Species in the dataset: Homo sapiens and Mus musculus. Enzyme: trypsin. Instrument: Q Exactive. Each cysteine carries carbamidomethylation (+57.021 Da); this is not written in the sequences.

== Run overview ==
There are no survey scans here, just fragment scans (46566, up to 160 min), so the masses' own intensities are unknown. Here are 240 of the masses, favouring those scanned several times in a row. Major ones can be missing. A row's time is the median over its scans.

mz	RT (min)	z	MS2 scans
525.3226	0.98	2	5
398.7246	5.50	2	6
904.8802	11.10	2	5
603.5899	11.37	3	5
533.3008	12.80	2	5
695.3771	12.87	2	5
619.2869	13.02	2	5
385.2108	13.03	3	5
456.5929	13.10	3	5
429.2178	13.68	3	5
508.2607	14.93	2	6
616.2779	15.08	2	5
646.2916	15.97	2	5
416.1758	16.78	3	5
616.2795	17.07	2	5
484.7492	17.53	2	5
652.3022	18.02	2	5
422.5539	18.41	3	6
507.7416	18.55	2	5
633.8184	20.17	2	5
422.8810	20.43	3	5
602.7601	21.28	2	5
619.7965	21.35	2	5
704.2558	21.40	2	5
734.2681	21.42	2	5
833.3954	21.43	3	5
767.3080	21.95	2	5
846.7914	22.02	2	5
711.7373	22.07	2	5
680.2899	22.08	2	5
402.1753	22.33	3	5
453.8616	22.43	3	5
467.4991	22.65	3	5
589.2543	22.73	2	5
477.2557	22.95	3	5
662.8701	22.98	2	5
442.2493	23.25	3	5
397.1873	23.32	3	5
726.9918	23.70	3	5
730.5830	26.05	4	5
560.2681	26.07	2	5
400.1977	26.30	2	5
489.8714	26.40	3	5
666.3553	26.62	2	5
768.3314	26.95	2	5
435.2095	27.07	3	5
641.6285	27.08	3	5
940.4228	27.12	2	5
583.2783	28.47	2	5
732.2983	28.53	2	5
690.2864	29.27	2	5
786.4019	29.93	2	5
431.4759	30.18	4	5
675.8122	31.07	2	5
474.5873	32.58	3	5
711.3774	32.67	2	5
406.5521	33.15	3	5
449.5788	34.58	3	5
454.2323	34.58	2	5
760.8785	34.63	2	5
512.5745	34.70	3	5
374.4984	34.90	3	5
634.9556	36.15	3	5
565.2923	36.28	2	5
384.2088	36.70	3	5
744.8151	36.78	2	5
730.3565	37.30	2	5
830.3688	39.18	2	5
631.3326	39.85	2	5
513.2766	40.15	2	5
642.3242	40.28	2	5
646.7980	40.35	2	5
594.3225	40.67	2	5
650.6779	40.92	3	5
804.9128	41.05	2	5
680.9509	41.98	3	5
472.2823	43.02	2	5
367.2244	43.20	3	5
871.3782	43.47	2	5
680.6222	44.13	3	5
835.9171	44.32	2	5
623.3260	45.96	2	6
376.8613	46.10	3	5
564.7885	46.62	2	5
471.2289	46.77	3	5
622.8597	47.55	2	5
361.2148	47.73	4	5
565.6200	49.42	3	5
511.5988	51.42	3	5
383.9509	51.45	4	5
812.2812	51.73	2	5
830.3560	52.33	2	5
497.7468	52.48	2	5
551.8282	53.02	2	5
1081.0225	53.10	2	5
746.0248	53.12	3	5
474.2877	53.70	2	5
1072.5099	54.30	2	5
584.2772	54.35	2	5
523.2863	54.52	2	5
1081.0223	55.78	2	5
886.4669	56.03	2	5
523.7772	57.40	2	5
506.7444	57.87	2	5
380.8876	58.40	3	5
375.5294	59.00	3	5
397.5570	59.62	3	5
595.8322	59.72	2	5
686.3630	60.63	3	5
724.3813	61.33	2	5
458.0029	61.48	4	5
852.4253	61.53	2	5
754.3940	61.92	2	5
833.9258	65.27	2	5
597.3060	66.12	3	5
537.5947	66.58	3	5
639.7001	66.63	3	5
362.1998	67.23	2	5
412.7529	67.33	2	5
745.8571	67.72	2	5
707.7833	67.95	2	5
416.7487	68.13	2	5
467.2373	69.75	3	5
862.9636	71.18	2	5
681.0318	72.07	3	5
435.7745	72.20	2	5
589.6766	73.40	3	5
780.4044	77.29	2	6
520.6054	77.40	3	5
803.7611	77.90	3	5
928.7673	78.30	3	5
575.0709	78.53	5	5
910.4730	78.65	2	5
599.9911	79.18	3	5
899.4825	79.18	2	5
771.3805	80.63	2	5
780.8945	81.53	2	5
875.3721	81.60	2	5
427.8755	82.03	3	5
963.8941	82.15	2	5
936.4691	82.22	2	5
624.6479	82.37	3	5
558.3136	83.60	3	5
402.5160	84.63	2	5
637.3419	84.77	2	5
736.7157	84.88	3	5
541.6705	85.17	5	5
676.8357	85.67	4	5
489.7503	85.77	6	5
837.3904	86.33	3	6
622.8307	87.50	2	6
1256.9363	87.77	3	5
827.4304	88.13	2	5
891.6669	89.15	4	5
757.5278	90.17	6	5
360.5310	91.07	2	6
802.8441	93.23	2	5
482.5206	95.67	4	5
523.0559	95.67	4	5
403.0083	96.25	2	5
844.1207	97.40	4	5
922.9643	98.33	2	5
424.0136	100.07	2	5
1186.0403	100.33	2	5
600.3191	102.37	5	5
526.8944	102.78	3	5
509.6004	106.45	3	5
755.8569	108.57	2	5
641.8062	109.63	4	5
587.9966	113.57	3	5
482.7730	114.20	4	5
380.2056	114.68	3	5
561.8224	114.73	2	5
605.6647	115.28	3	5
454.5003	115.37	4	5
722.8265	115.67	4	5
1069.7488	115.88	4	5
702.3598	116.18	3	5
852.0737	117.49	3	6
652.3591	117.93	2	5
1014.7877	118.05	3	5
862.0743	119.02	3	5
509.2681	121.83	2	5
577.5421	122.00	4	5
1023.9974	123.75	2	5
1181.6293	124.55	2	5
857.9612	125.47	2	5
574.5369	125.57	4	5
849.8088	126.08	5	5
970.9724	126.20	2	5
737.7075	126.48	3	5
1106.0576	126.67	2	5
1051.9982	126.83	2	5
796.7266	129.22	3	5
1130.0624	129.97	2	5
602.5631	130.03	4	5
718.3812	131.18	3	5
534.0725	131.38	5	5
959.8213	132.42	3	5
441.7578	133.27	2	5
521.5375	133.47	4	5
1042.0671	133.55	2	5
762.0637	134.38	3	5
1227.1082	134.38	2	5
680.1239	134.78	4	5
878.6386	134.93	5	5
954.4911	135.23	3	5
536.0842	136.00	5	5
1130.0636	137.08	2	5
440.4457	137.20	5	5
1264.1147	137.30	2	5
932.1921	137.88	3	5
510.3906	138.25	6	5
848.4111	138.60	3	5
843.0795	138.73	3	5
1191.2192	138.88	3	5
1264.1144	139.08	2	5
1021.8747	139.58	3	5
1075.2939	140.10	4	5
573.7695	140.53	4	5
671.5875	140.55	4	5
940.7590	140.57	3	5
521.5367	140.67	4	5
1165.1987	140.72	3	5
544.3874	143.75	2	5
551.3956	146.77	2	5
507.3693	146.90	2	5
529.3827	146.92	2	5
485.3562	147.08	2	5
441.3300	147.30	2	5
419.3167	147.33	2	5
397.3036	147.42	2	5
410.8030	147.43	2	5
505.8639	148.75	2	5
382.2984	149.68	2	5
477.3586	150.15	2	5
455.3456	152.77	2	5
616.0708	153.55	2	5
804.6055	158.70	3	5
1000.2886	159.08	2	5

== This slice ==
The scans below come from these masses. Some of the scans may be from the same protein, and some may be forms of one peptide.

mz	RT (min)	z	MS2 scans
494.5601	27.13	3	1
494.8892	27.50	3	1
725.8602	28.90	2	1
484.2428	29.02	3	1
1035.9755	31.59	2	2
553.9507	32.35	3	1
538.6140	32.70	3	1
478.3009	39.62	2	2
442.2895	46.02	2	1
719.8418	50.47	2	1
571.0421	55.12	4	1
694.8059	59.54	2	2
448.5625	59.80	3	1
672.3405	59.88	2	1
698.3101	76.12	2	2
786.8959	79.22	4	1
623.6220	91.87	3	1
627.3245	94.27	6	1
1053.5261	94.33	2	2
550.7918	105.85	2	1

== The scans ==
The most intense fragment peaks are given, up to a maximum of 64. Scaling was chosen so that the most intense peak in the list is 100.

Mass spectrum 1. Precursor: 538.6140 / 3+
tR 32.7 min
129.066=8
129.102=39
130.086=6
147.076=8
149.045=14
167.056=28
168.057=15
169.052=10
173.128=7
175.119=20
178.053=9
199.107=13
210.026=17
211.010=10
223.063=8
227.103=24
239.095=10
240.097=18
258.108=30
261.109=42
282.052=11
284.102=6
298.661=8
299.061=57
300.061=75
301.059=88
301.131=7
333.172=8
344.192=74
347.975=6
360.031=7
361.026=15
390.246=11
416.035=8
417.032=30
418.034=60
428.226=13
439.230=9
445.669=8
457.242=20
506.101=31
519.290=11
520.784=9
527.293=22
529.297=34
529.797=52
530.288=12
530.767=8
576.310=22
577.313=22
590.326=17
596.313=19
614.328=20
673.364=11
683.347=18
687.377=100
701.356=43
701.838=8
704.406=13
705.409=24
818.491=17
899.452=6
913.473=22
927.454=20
Plausible peptides:
1. RSPSVSSPEPAEKSR | 99%
Protein: Serine/arginine repetitive matrix protein 2 (SRRM2, Q9UQ35, Homo sapiens)
Annotated peaks: y1 175.12 | y3 390.25 | y4 519.29 | y5 590.33 | y6 687.38 | y6 2+ 344.19 | y8 913.47 | y8 2+ 457.24 | b4 428.23 | b5 527.29 | b6 614.33 | b7 701.36 | b9 927.45 | b6-H2O 596.31 | b6-H2O 2+ 298.66 | b7-H2O 683.35 | a7 673.36

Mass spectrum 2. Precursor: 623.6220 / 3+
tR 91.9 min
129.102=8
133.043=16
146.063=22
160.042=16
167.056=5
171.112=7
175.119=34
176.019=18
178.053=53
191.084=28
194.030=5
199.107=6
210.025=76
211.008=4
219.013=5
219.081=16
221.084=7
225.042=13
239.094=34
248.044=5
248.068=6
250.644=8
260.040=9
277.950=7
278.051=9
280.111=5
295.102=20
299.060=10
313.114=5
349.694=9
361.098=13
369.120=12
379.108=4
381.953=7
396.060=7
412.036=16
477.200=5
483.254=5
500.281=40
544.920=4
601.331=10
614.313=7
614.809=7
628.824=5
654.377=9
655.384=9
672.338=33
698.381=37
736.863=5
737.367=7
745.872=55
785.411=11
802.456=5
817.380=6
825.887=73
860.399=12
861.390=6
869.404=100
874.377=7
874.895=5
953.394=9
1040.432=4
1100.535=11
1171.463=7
Plausible peptides:
1. MSCFSRPSMSPTPLDR | 99%
Protein: Serine/arginine repetitive matrix protein 2 (SRRM2, Q9UQ35, Homo sapiens)
Annotated peaks: y1 175.12 | y4 500.28 | y4 2+ 250.64 | y5 601.33 | y6 698.38 | y6 2+ 349.69 | y7 785.41 | y10 1100.54 | y11 2+ 628.82 | y12 2+ 672.34 | y13 2+ 745.87 | y14 2+ 825.89 | y15 2+ 869.40 | b2 219.08 | b3 379.11 | b8 953.39 | b8 2+ 477.20 | b10 1171.46 | y4-NH3 483.25 | y13-H2O 2+ 736.86 | y14-NH3 2+ 817.38 | y15-H2O 2+ 860.40 | b3-H2O 361.10 | a2 191.08 | int(PT-CO) 171.11 | int(PT) 199.11 | int(SC) 248.07 | immonium C(cam) 133.04 | y13-H2O 2+ 13C 737.37

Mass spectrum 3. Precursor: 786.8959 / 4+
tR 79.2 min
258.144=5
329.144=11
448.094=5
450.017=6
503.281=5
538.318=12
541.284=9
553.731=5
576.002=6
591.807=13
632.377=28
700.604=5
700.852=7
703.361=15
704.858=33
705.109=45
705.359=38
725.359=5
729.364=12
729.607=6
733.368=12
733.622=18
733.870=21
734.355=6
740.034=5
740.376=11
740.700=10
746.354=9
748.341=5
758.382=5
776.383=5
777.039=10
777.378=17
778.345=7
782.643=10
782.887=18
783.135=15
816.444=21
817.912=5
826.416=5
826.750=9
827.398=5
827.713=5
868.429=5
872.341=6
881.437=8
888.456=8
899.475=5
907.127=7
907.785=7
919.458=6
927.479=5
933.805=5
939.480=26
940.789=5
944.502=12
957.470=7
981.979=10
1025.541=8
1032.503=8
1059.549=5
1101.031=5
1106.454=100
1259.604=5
Plausible peptides:
1. DVNPGGKEETPGQRPAVTETHQLAELNEK | 90%
Protein: Serine/arginine repetitive matrix protein 2 (SRRM2, Q9UQ35, Homo sapiens)
Annotated peaks: y4 503.28 | y6 703.36 | y7 816.44 | y8 944.50 | y9 2+ 541.28 | y10 2+ 591.81 | y19 2+ 1059.55 | y20 3+ 740.38 | y22 3+ 826.42 | y25 3+ 907.13 | y26 3+ 939.48 | y26 4+ 704.86 | y27 4+ 733.37 | b3 329.14 | b19 2+ 981.98 | b20 2+ 1032.50 | b21 2+ 1101.03 | b21 3+ 734.36 | b22 3+ 777.04 | b25 3+ 881.44 | y2-H2O 258.14 | y8-NH3 927.48 | precursor-NH3 4+ 782.64 | y26 4+ 13C 705.11 | y26 4+ 13C2 705.36 | y27 4+ 13C 733.62 | y27 4+ 13C2 733.87 | b22 3+ 13C 777.38 | precursor-NH3 4+ 13C 782.89 | precursor-NH3 4+ 13C2 783.14 | y22 3+ 13C 826.75

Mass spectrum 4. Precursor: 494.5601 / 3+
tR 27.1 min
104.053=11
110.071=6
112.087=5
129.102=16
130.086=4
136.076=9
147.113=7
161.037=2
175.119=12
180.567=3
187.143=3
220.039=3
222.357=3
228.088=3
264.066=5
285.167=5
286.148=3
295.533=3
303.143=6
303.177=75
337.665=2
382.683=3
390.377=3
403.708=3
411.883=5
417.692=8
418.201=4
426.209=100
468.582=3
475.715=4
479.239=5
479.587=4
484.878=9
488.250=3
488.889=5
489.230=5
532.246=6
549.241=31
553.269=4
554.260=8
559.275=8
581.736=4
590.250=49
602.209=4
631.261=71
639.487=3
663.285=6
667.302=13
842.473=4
Plausible peptides:
1. MGGRNDYRNDQR | 90%
Protein: TATA-binding protein-associated factor 2N (TAF15, Q92804, Homo sapiens)
Annotated peaks: y1 175.12 | y2 303.18 | y3 418.20 | y4 532.25 | y6 2+ 426.21 | b6 631.26 | b8 2+ 475.72 | b10 2+ 590.25 | y2-H2O 285.17 | y2-NH3 286.15 | y6-NH3 2+ 417.69 | y11-NH3 2+ 667.30 | b10-NH3 2+ 581.74 | precursor-NH3 3+ 488.89 | int(RNDY) 549.24 | immonium M 104.05 | immonium R-NH3 112.09 | immonium Y 136.08

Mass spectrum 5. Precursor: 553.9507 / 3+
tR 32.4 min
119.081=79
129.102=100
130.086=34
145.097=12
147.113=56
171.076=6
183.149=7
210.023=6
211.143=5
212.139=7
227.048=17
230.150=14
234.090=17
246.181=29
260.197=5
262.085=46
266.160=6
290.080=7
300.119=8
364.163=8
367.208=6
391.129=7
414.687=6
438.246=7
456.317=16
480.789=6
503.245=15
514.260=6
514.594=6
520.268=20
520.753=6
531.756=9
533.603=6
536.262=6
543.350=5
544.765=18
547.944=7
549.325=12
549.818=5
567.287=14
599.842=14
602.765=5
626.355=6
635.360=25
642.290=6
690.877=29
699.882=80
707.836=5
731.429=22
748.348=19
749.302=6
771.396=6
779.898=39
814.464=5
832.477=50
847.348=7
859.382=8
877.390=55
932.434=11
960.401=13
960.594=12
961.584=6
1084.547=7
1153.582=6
Plausible peptides:
1. RCGSCQKTPEPVIK | 65%
Protein: Protein CFAP20DC (CFAP20DC, Q6ZVT6, Homo sapiens), if the peptide is right
Annotated peaks: y1 147.11 | y2 260.20 | y4 456.32 | b10 2+ 602.77 | y1-H2O 129.10 | y1-NH3 130.09 | b11-H2O 2+ 642.29 | precursor-H2O 3+ 547.94

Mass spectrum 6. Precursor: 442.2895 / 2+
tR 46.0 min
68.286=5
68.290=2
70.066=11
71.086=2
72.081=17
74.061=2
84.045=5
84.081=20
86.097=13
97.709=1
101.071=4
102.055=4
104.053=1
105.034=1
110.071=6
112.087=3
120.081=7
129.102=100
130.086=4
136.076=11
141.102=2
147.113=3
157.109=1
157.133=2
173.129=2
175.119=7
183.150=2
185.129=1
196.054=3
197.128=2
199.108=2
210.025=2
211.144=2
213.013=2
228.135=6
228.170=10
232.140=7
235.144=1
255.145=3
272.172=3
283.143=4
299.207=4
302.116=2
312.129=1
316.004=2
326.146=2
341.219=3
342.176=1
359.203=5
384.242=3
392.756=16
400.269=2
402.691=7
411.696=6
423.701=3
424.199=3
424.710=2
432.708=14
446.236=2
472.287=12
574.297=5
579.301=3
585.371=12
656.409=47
Plausible peptides:
1. VKAIISPR | 99%
Protein: Serine/arginine repetitive matrix protein 2 (SRRM2, Q9UQ35, Homo sapiens)
Annotated peaks: y1 175.12 | y2 272.17 | y3 359.20 | y4 472.29 | y5 585.37 | y6 656.41 | y7 2+ 392.76 | b2 228.17 | b3 299.21 | y1-H2O 157.11 | y2-NH3 255.15 | y3-NH3 342.18 | y4-NH3 2+ 228.14 | y7-NH3 2+ 384.24 | b2-NH3 211.14 | immonium P 70.07 | immonium V 72.08 | immonium K-NH3 84.08 | immonium L/I 86.10 | immonium R-NH3 112.09

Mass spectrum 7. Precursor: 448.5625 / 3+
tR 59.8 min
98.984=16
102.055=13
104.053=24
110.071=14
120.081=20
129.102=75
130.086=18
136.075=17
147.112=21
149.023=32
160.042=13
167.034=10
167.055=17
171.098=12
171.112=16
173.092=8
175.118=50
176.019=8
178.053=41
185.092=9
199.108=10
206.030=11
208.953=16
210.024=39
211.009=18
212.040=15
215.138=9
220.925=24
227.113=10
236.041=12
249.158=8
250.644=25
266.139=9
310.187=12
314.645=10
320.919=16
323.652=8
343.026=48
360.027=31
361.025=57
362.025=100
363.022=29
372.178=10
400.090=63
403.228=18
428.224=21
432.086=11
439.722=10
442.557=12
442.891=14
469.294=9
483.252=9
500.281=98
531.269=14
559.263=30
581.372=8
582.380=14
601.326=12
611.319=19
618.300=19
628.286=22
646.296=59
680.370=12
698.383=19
Compared with scan 2, this peptide measures about 525.18 Da lighter. Shared peaks include that scan's y1, y4, y4 2+, y5 and y6. Shifted by that mass: scan 2's b8 to 428.22 (b4 here), b10 to 646.30 (b6 here).
Plausible peptides:
1. SRPSMSPTPLDR | 99%
Protein: Serine/arginine repetitive matrix protein 2 (SRRM2, Q9UQ35, Homo sapiens)
Annotated peaks: y1 175.12 | y3 403.23 | y4 500.28 | y4 2+ 250.64 | y5 601.33 | y6 698.38 | b3 2+ 171.10 | b4 428.22 | b5 559.26 | b6 646.30 | b6 2+ 323.65 | b7 2+ 372.18 | y4-NH3 483.25 | y6-H2O 680.37 | b2-NH3 227.11 | b6-H2O 628.29 | b6-H2O 2+ 314.65 | a5 531.27 | a6 618.30 | precursor-H2O 3+ 442.56 | immonium M 104.05 | precursor-H2O 3+ 13C 442.89

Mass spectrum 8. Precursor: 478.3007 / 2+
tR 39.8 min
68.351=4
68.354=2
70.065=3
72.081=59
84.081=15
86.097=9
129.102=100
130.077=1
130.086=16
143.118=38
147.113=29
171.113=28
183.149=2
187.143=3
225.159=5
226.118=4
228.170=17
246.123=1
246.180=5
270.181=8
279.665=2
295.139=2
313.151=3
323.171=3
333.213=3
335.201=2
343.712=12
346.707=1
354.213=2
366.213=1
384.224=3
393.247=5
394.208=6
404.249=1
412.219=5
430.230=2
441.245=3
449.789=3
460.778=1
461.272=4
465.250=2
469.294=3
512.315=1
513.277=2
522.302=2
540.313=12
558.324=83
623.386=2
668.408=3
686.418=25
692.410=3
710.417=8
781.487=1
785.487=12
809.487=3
Plausible peptides:
1. GLVKPGGSLK | 99%
Protein: Ig heavy chain V region 914 (P18527, Mus musculus)
Annotated peaks: y1 147.11 | y4 404.25 | y5 461.27 | y6 558.32 | y6 2+ 279.67 | y7 686.42 | y7 2+ 343.71 | y8 785.49 | y8 2+ 393.25 | y9 2+ 449.79 | b2 171.11 | b3 270.18 | b9 809.49 | y1-H2O 129.10 | y1-NH3 130.09 | y6-H2O 540.31 | y7-H2O 668.41 | y7-NH3 2+ 335.20 | a2 143.12 | a9 781.49 | precursor-H2O 2+ 469.29 | int(VK) 228.17 | int(PGGSL) 412.22 | immonium P 70.07 | immonium V 72.08 | immonium K-NH3 84.08 | immonium L/I 86.10

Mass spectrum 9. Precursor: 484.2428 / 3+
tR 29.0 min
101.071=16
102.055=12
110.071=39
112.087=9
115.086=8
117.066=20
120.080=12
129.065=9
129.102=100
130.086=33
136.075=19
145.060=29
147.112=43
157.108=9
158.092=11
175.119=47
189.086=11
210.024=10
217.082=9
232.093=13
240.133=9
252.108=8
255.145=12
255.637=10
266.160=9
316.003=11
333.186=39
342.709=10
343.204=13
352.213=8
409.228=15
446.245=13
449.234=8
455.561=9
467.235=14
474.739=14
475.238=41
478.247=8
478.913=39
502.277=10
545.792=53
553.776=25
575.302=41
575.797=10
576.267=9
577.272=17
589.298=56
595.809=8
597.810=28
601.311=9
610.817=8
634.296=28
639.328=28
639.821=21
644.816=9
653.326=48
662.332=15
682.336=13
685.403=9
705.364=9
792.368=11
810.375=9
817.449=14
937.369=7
Plausible peptides:
1. SGSESSVDQKTVAR | 99%
Protein: Serine/arginine repetitive matrix protein 2 (SRRM2, Q9UQ35, Homo sapiens)
Annotated peaks: y1 175.12 | y7 817.45 | y7 2+ 409.23 | y9 2+ 502.28 | y10 2+ 545.79 | y13 2+ 682.34 | b2 145.06 | b3 232.09 | y1-H2O 157.11 | y1-NH3 158.09 | y6-NH3 685.40 | y6-H2O 2+ 342.71 | y6-NH3 2+ 343.20 | y11-H2O 2+ 601.31 | a2 117.07 | immonium Q 101.07 | immonium E 102.06 | immonium R-NH3 112.09

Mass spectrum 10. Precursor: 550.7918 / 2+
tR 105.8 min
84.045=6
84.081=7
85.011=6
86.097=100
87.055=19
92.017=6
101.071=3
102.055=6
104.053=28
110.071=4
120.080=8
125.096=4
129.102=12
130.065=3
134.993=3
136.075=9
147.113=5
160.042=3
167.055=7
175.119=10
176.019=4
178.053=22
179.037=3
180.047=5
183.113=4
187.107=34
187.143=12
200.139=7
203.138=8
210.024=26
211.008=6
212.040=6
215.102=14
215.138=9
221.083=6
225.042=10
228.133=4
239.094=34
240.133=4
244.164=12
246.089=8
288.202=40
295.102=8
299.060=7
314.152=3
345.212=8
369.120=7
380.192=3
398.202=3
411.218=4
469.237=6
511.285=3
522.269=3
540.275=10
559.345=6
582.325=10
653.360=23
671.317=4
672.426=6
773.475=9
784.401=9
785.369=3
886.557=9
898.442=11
Plausible peptides:
1. IPAASAAAMNLA | 65%
Protein: Serine/arginine repetitive matrix protein 2 (SRRM2, Q9UQ35, Homo sapiens), if the peptide is right
Annotated peaks: y2 203.14 | b6 511.29 | b7 582.33 | b8 653.36 | b9 784.40 | b10 898.44 | int(PAA) 240.13 | int(PAASA) 398.20 | int(PAASAA) 469.24 | immonium L/I 86.10 | immonium N 87.06 | immonium M 104.05

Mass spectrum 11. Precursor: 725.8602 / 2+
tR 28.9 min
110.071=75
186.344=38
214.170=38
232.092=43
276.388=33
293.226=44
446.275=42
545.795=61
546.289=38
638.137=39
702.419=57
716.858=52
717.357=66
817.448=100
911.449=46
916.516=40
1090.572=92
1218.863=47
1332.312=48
The same neutral mass as scan 9, in a different charge state and at about the same time. Shared peaks include that scan's b3, y7 and y10 2+.
Plausible peptides:
1. SGSESSVDQKTVAR | 90%
Protein: Serine/arginine repetitive matrix protein 2 (SRRM2, Q9UQ35, Homo sapiens)
Annotated peaks: y4 446.28 | y6 702.42 | y7 817.45 | y8 916.52 | y10 1090.57 | y10 2+ 545.80 | b3 232.09 | precursor-H2O 2+ 716.86 | precursor-NH3 2+ 717.36

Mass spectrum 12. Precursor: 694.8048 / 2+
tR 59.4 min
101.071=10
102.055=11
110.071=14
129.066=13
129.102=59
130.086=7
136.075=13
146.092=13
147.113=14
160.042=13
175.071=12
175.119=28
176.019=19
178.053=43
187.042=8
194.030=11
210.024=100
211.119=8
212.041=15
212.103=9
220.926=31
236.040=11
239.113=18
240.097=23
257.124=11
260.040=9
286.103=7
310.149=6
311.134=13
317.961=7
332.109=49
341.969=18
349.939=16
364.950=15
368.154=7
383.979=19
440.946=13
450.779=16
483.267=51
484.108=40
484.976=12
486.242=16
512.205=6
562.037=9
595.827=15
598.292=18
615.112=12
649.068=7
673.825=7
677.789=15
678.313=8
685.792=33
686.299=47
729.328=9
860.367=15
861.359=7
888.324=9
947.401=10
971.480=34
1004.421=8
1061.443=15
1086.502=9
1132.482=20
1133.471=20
Plausible peptides:
1. QQAGGSMMDGPGPR | 99%
Protein: Serine/arginine repetitive matrix protein 2 (SRRM2, Q9UQ35, Homo sapiens)
Annotated peaks: y1 175.12 | y5 483.27 | y6 598.29 | y7 729.33 | y8 860.37 | y9 947.40 | y10 1004.42 | y11 1061.44 | y12 1132.48 | b2 257.12 | b2-H2O 239.11 | b2-NH3 240.10 | b3-H2O 310.15 | b3-NH3 311.13 | b4-NH3 368.15 | b6-NH3 512.21 | b9-H2O 888.32 | a1 101.07 | precursor-H2O 2+ 685.79 | precursor-NH3 2+ 686.30 | int(GPG) 212.10

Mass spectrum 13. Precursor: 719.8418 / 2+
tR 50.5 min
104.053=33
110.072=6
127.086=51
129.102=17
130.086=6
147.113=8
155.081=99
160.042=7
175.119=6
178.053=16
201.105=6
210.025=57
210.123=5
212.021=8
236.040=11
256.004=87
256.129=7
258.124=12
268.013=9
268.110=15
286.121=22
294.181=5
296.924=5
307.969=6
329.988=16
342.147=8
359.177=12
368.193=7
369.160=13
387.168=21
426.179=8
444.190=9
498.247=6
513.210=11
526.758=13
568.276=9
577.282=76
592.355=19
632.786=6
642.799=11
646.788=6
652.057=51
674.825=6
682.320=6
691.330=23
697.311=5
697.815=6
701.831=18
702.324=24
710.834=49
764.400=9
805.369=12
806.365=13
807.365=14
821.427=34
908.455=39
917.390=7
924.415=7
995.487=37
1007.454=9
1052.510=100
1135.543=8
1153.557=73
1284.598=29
Plausible peptides:
1. GPMTGSSGGDR[Dimethyl]GGFK | 85%
Protein: TATA-binding protein-associated factor 2N (TAF15, Q92804, Homo sapiens)
Annotated peaks: y1 147.11 | y2 294.18 | y5 592.36 | y7 764.40 | y8 821.43 | y9 908.46 | y10 995.49 | y10 2+ 498.25 | y11 1052.51 | y11 2+ 526.76 | y12 1153.56 | y12 2+ 577.28 | y13 1284.60 | y13 2+ 642.80 | y14 2+ 691.33 | b2 155.08 | b3 286.12 | b4 387.17 | b5 444.19 | b14 2+ 646.79 | y1-H2O 129.10 | y1-NH3 130.09 | y12-H2O 1135.54 | y12-H2O 2+ 568.28 | y14-H2O 2+ 682.32 | b3-H2O 268.11 | b4-H2O 369.16 | b5-H2O 426.18 | b6-H2O 513.21 | a2 127.09 | a3 258.12 | a4 359.18 | precursor-H2O 2+ 710.83 | immonium M 104.05

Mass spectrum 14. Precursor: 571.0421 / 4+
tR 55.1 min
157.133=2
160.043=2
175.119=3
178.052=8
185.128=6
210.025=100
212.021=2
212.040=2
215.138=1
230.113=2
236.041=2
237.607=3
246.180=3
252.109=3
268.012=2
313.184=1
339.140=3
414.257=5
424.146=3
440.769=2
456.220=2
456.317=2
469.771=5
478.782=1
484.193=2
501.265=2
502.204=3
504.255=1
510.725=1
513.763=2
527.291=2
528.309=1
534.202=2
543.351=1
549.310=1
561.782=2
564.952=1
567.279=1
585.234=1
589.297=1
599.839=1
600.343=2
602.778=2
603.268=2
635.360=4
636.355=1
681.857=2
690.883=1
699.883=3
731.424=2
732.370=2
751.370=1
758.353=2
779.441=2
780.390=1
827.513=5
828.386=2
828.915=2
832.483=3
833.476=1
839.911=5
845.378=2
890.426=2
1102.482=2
Plausible peptides:
1. VKAQTPPGPSLSGSKSPCPQEK at M+1 | 65%
Protein: Serine/arginine repetitive matrix protein 2 (SRRM2, Q9UQ35, Homo sapiens), if the peptide is right
Annotated peaks: y4 501.27 | y6 758.35 | y7 845.38 | y11 2+ 602.78 | y14 2+ 751.37 | b5 528.31 | b6 2+ 313.18 | b8 779.44

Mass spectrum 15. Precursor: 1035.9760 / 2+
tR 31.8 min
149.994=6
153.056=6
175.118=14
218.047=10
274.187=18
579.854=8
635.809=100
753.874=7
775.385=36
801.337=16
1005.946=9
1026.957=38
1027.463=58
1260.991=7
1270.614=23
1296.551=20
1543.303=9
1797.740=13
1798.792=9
Plausible peptides:
1. GQSQTSPDHRSDTSSPEVR | 60%
Protein: Serine/arginine repetitive matrix protein 2 (SRRM2, Q9UQ35, Homo sapiens), if the peptide is right
Annotated peaks: y1 175.12 | y2 274.19 | y7 775.39 | y11 1270.61 | y11 2+ 635.81 | b8 801.34 | b12 1296.55 | b17 1797.74 | precursor-H2O 2+ 1026.96 | precursor-NH3 2+ 1027.46

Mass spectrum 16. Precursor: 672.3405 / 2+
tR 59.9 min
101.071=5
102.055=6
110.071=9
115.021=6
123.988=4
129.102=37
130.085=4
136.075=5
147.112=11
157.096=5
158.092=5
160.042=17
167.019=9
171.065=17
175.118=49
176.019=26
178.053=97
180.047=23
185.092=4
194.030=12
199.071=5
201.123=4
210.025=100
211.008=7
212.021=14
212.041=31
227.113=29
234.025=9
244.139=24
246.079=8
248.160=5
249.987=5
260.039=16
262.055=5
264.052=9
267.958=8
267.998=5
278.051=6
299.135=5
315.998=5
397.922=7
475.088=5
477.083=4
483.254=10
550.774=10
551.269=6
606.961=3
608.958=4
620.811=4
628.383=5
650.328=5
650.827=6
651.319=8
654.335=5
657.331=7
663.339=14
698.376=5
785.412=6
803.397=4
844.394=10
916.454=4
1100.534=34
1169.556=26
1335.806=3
Compared with scan 2, the neutral mass is about 525.18 Da lighter. Recurring here: scan 2's y1, y6, y7 and y10.
Plausible peptides:
1. SRPSMSPTPLDR | 99%
Protein: Serine/arginine repetitive matrix protein 2 (SRRM2, Q9UQ35, Homo sapiens)
Annotated peaks: y1 175.12 | y6 698.38 | y7 785.41 | y8 916.45 | y10 1100.53 | y10 2+ 550.77 | b2 244.14 | b8 844.39 | b11 1169.56 | y1-NH3 158.09 | y4-NH3 483.25 | b2-NH3 227.11 | precursor-H2O 2+ 663.34

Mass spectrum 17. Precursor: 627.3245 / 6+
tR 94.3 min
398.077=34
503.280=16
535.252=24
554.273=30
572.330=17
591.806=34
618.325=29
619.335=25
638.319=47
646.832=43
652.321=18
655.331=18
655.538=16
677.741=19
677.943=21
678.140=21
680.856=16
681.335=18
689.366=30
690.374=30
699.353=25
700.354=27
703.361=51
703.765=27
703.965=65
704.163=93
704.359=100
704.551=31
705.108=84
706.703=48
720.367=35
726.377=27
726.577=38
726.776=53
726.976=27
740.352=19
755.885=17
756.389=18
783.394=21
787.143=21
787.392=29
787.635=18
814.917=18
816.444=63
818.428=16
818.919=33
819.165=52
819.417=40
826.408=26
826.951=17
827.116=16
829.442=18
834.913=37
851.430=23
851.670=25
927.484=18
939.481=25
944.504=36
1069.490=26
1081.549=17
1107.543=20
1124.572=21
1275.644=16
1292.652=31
Against scan 3, this peptide measures about 614.35 Da heavier. Recurring here: that scan's y4, y6, y7, y8, y10 2+, y22 3+ and y26 3+.
Plausible peptides:
1. MLLEKDVNPGGKEETPGQRPAVTETHQLAELNEK | 90%
Protein: Serine/arginine repetitive matrix protein 2 (SRRM2, Q9UQ35, Homo sapiens)
Annotated peaks: y4 503.28 | y6 703.36 | y7 816.44 | y8 944.50 | y9 1081.55 | y10 2+ 591.81 | y13 2+ 756.39 | y19 3+ 706.70 | y21 3+ 783.39 | y22 3+ 826.41 | y26 3+ 939.48 | b7 829.44 | b20 3+ 726.38 | b21 2+ 1124.57 | y8-NH3 927.48

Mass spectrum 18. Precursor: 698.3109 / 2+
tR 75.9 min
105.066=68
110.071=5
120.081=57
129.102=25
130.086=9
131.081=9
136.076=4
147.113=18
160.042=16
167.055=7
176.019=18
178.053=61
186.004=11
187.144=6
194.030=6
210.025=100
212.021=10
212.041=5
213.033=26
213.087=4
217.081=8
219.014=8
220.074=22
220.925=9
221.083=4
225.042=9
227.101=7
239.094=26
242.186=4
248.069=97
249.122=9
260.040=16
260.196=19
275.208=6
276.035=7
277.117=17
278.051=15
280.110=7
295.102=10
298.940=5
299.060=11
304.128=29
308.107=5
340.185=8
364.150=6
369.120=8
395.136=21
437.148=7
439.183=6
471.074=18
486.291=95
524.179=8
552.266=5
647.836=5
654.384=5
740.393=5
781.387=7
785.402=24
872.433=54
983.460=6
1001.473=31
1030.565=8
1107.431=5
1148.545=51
Plausible peptides:
1. SCFESSPDPELK | 99%
Protein: Serine/arginine repetitive matrix protein 2 (SRRM2, Q9UQ35, Homo sapiens)
Annotated peaks: y1 147.11 | y2 260.20 | y4 486.29 | y7 785.40 | y8 872.43 | y9 1001.47 | y10 1148.55 | b2 248.07 | b3 395.14 | b4 524.18 | y1-H2O 129.10 | y1-NH3 130.09 | y2-H2O 242.19 | y9-H2O 983.46 | a2 220.07 | int(PD) 213.09 | int(ES) 217.08 | int(PE) 227.10 | int(FE-CO) 249.12 | int(FE) 277.12 | int(CF-CO) 280.11 | int(CF) 308.11 | int(PEL) 340.19 | int(FES) 364.15 | int(CFE) 437.15 | int(PDPE) 439.18 | int(PDPEL) 552.27 | immonium F 120.08

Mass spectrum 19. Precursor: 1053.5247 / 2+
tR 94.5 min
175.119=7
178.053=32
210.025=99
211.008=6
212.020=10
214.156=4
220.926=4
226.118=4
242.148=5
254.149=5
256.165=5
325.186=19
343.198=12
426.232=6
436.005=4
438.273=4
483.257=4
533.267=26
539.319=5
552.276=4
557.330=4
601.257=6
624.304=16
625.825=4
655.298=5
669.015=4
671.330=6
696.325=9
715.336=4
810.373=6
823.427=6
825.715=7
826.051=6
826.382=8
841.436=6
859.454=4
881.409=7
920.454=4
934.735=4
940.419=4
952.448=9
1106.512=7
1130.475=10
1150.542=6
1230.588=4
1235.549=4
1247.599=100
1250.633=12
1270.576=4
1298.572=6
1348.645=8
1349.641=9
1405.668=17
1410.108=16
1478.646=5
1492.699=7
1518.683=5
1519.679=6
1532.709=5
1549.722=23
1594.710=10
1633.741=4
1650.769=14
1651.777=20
Plausible peptides:
1. AALSLTGSGTPPTAANYPSSSR | 99%
Protein: Serine/arginine repetitive matrix protein 2 (SRRM2, Q9UQ35, Homo sapiens)
Annotated peaks: y1 175.12 | y5 533.27 | y6 696.33 | y7 810.37 | y8 881.41 | y9 952.45 | y11 1150.54 | y12 1247.60 | y12 2+ 624.30 | y13 1348.65 | y14 1405.67 | y15 1492.70 | y16 1549.72 | y17 1650.77 | b3 256.17 | b4 343.20 | b6 557.33 | b10 859.45 | y16-NH3 1532.71 | y17-NH3 1633.74 | b4-H2O 325.19 | b5-H2O 438.27 | b6-H2O 539.32 | b10-H2O 841.44 | int(PPTAAN) 552.28 | y13 13C 1349.64 | y17 13C 1651.78

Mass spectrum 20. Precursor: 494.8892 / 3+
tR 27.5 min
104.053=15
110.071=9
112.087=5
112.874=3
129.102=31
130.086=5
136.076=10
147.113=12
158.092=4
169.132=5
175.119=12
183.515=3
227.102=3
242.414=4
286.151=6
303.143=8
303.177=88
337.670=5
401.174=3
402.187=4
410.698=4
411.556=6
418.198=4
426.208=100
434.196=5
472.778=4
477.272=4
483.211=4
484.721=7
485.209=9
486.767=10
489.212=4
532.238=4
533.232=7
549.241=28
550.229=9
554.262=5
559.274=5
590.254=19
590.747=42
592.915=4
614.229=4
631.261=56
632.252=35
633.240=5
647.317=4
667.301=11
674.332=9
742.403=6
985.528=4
Against scan 4, this peptide measures about 0.99 Da heavier. Recurring here: scan 4's y1, y2, y3, y4 and y6 2+. Shifted by that mass, divided by the ion's charge: scan 4's b6 to 632.25, b10 2+ to 590.75.
Plausible peptides:
1. MGGRN[Deamidated]DYRNDQR | 70%
2. MGGRNDYRN[Deamidated]DQR | 15%
3. MGGRNDYRNDQR at M+1 | 5%
Protein: TATA-binding protein-associated factor 2N (TAF15, Q92804, Homo sapiens)
Annotated peaks, assuming the first: y1 175.12 | y2 303.18 | y3 418.20 | y4 532.24 | y6 2+ 426.21 | b4 402.19 | b6 632.25 | b9 2+ 533.23 | b10 2+ 590.75 | y1-NH3 158.09 | y2-NH3 286.15 | y3-NH3 401.17 | y11-H2O 2+ 667.30 | b6-H2O 614.23 | precursor-NH3 3+ 489.21 | int(DYRN) 549.24 | immonium M 104.05 | immonium R-NH3 112.09 | immonium Y 136.08

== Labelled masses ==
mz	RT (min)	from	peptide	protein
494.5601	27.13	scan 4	MGGRNDYRNDQR	TAF15
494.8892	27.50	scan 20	MGGRN[Deamidated]DYRNDQR (modification uncertain)	TAF15
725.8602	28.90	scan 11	SGSESSVDQKTVAR	SRRM2
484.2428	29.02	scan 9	SGSESSVDQKTVAR	SRRM2
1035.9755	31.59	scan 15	GQSQTSPDHRSDTSSPEVR (uncertain)	SRRM2, if the peptide is right
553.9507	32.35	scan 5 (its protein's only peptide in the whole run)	RCGSCQKTPEPVIK (uncertain)	CFAP20DC, if the peptide is right (rests on one peptide)
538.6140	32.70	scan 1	RSPSVSSPEPAEKSR	SRRM2
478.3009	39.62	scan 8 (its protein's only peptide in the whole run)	GLVKPGGSLK	Ig heavy chain V region 914 (P18527) (rests on one peptide)
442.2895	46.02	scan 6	VKAIISPR	SRRM2
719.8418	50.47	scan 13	GPMTGSSGGDR[Dimethyl]GGFK	TAF15
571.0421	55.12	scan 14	VKAQTPPGPSLSGSKSPCPQEK at M+1 (uncertain)	SRRM2, if the peptide is right
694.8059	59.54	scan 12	QQAGGSMMDGPGPR	SRRM2
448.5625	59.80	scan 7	SRPSMSPTPLDR	SRRM2
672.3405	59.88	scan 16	SRPSMSPTPLDR	SRRM2
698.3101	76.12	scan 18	SCFESSPDPELK	SRRM2
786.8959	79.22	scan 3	DVNPGGKEETPGQRPAVTETHQLAELNEK	SRRM2
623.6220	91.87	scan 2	MSCFSRPSMSPTPLDR	SRRM2
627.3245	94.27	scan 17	MLLEKDVNPGGKEETPGQRPAVTETHQLAELNEK	SRRM2
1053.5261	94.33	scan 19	AALSLTGSGTPPTAANYPSSSR	SRRM2
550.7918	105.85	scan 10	IPAASAAAMNLA (uncertain)	SRRM2, if the peptide is right

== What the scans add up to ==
- Scans 1, 2, 3, 6, 7, 9, 11, 12, 16, 17, 18 and 19: 10 peptides of Serine/arginine repetitive matrix protein 2 (SRRM2, Q9UQ35, Homo sapiens). These scans cover residues 97-130, 871-882, 919-926, 1517-1530, 1726-1740, 2114-2129, 2150-2163 and 2307-2328 of its 2752 residues. Scans 10, 14 and 15 may belong here too.
- Scans 4, 13 and 20: 2 peptides of TATA-binding protein-associated factor 2N (TAF15, Q92804, Homo sapiens). These scans cover residues 196-210 and 577-588 of its 592 residues.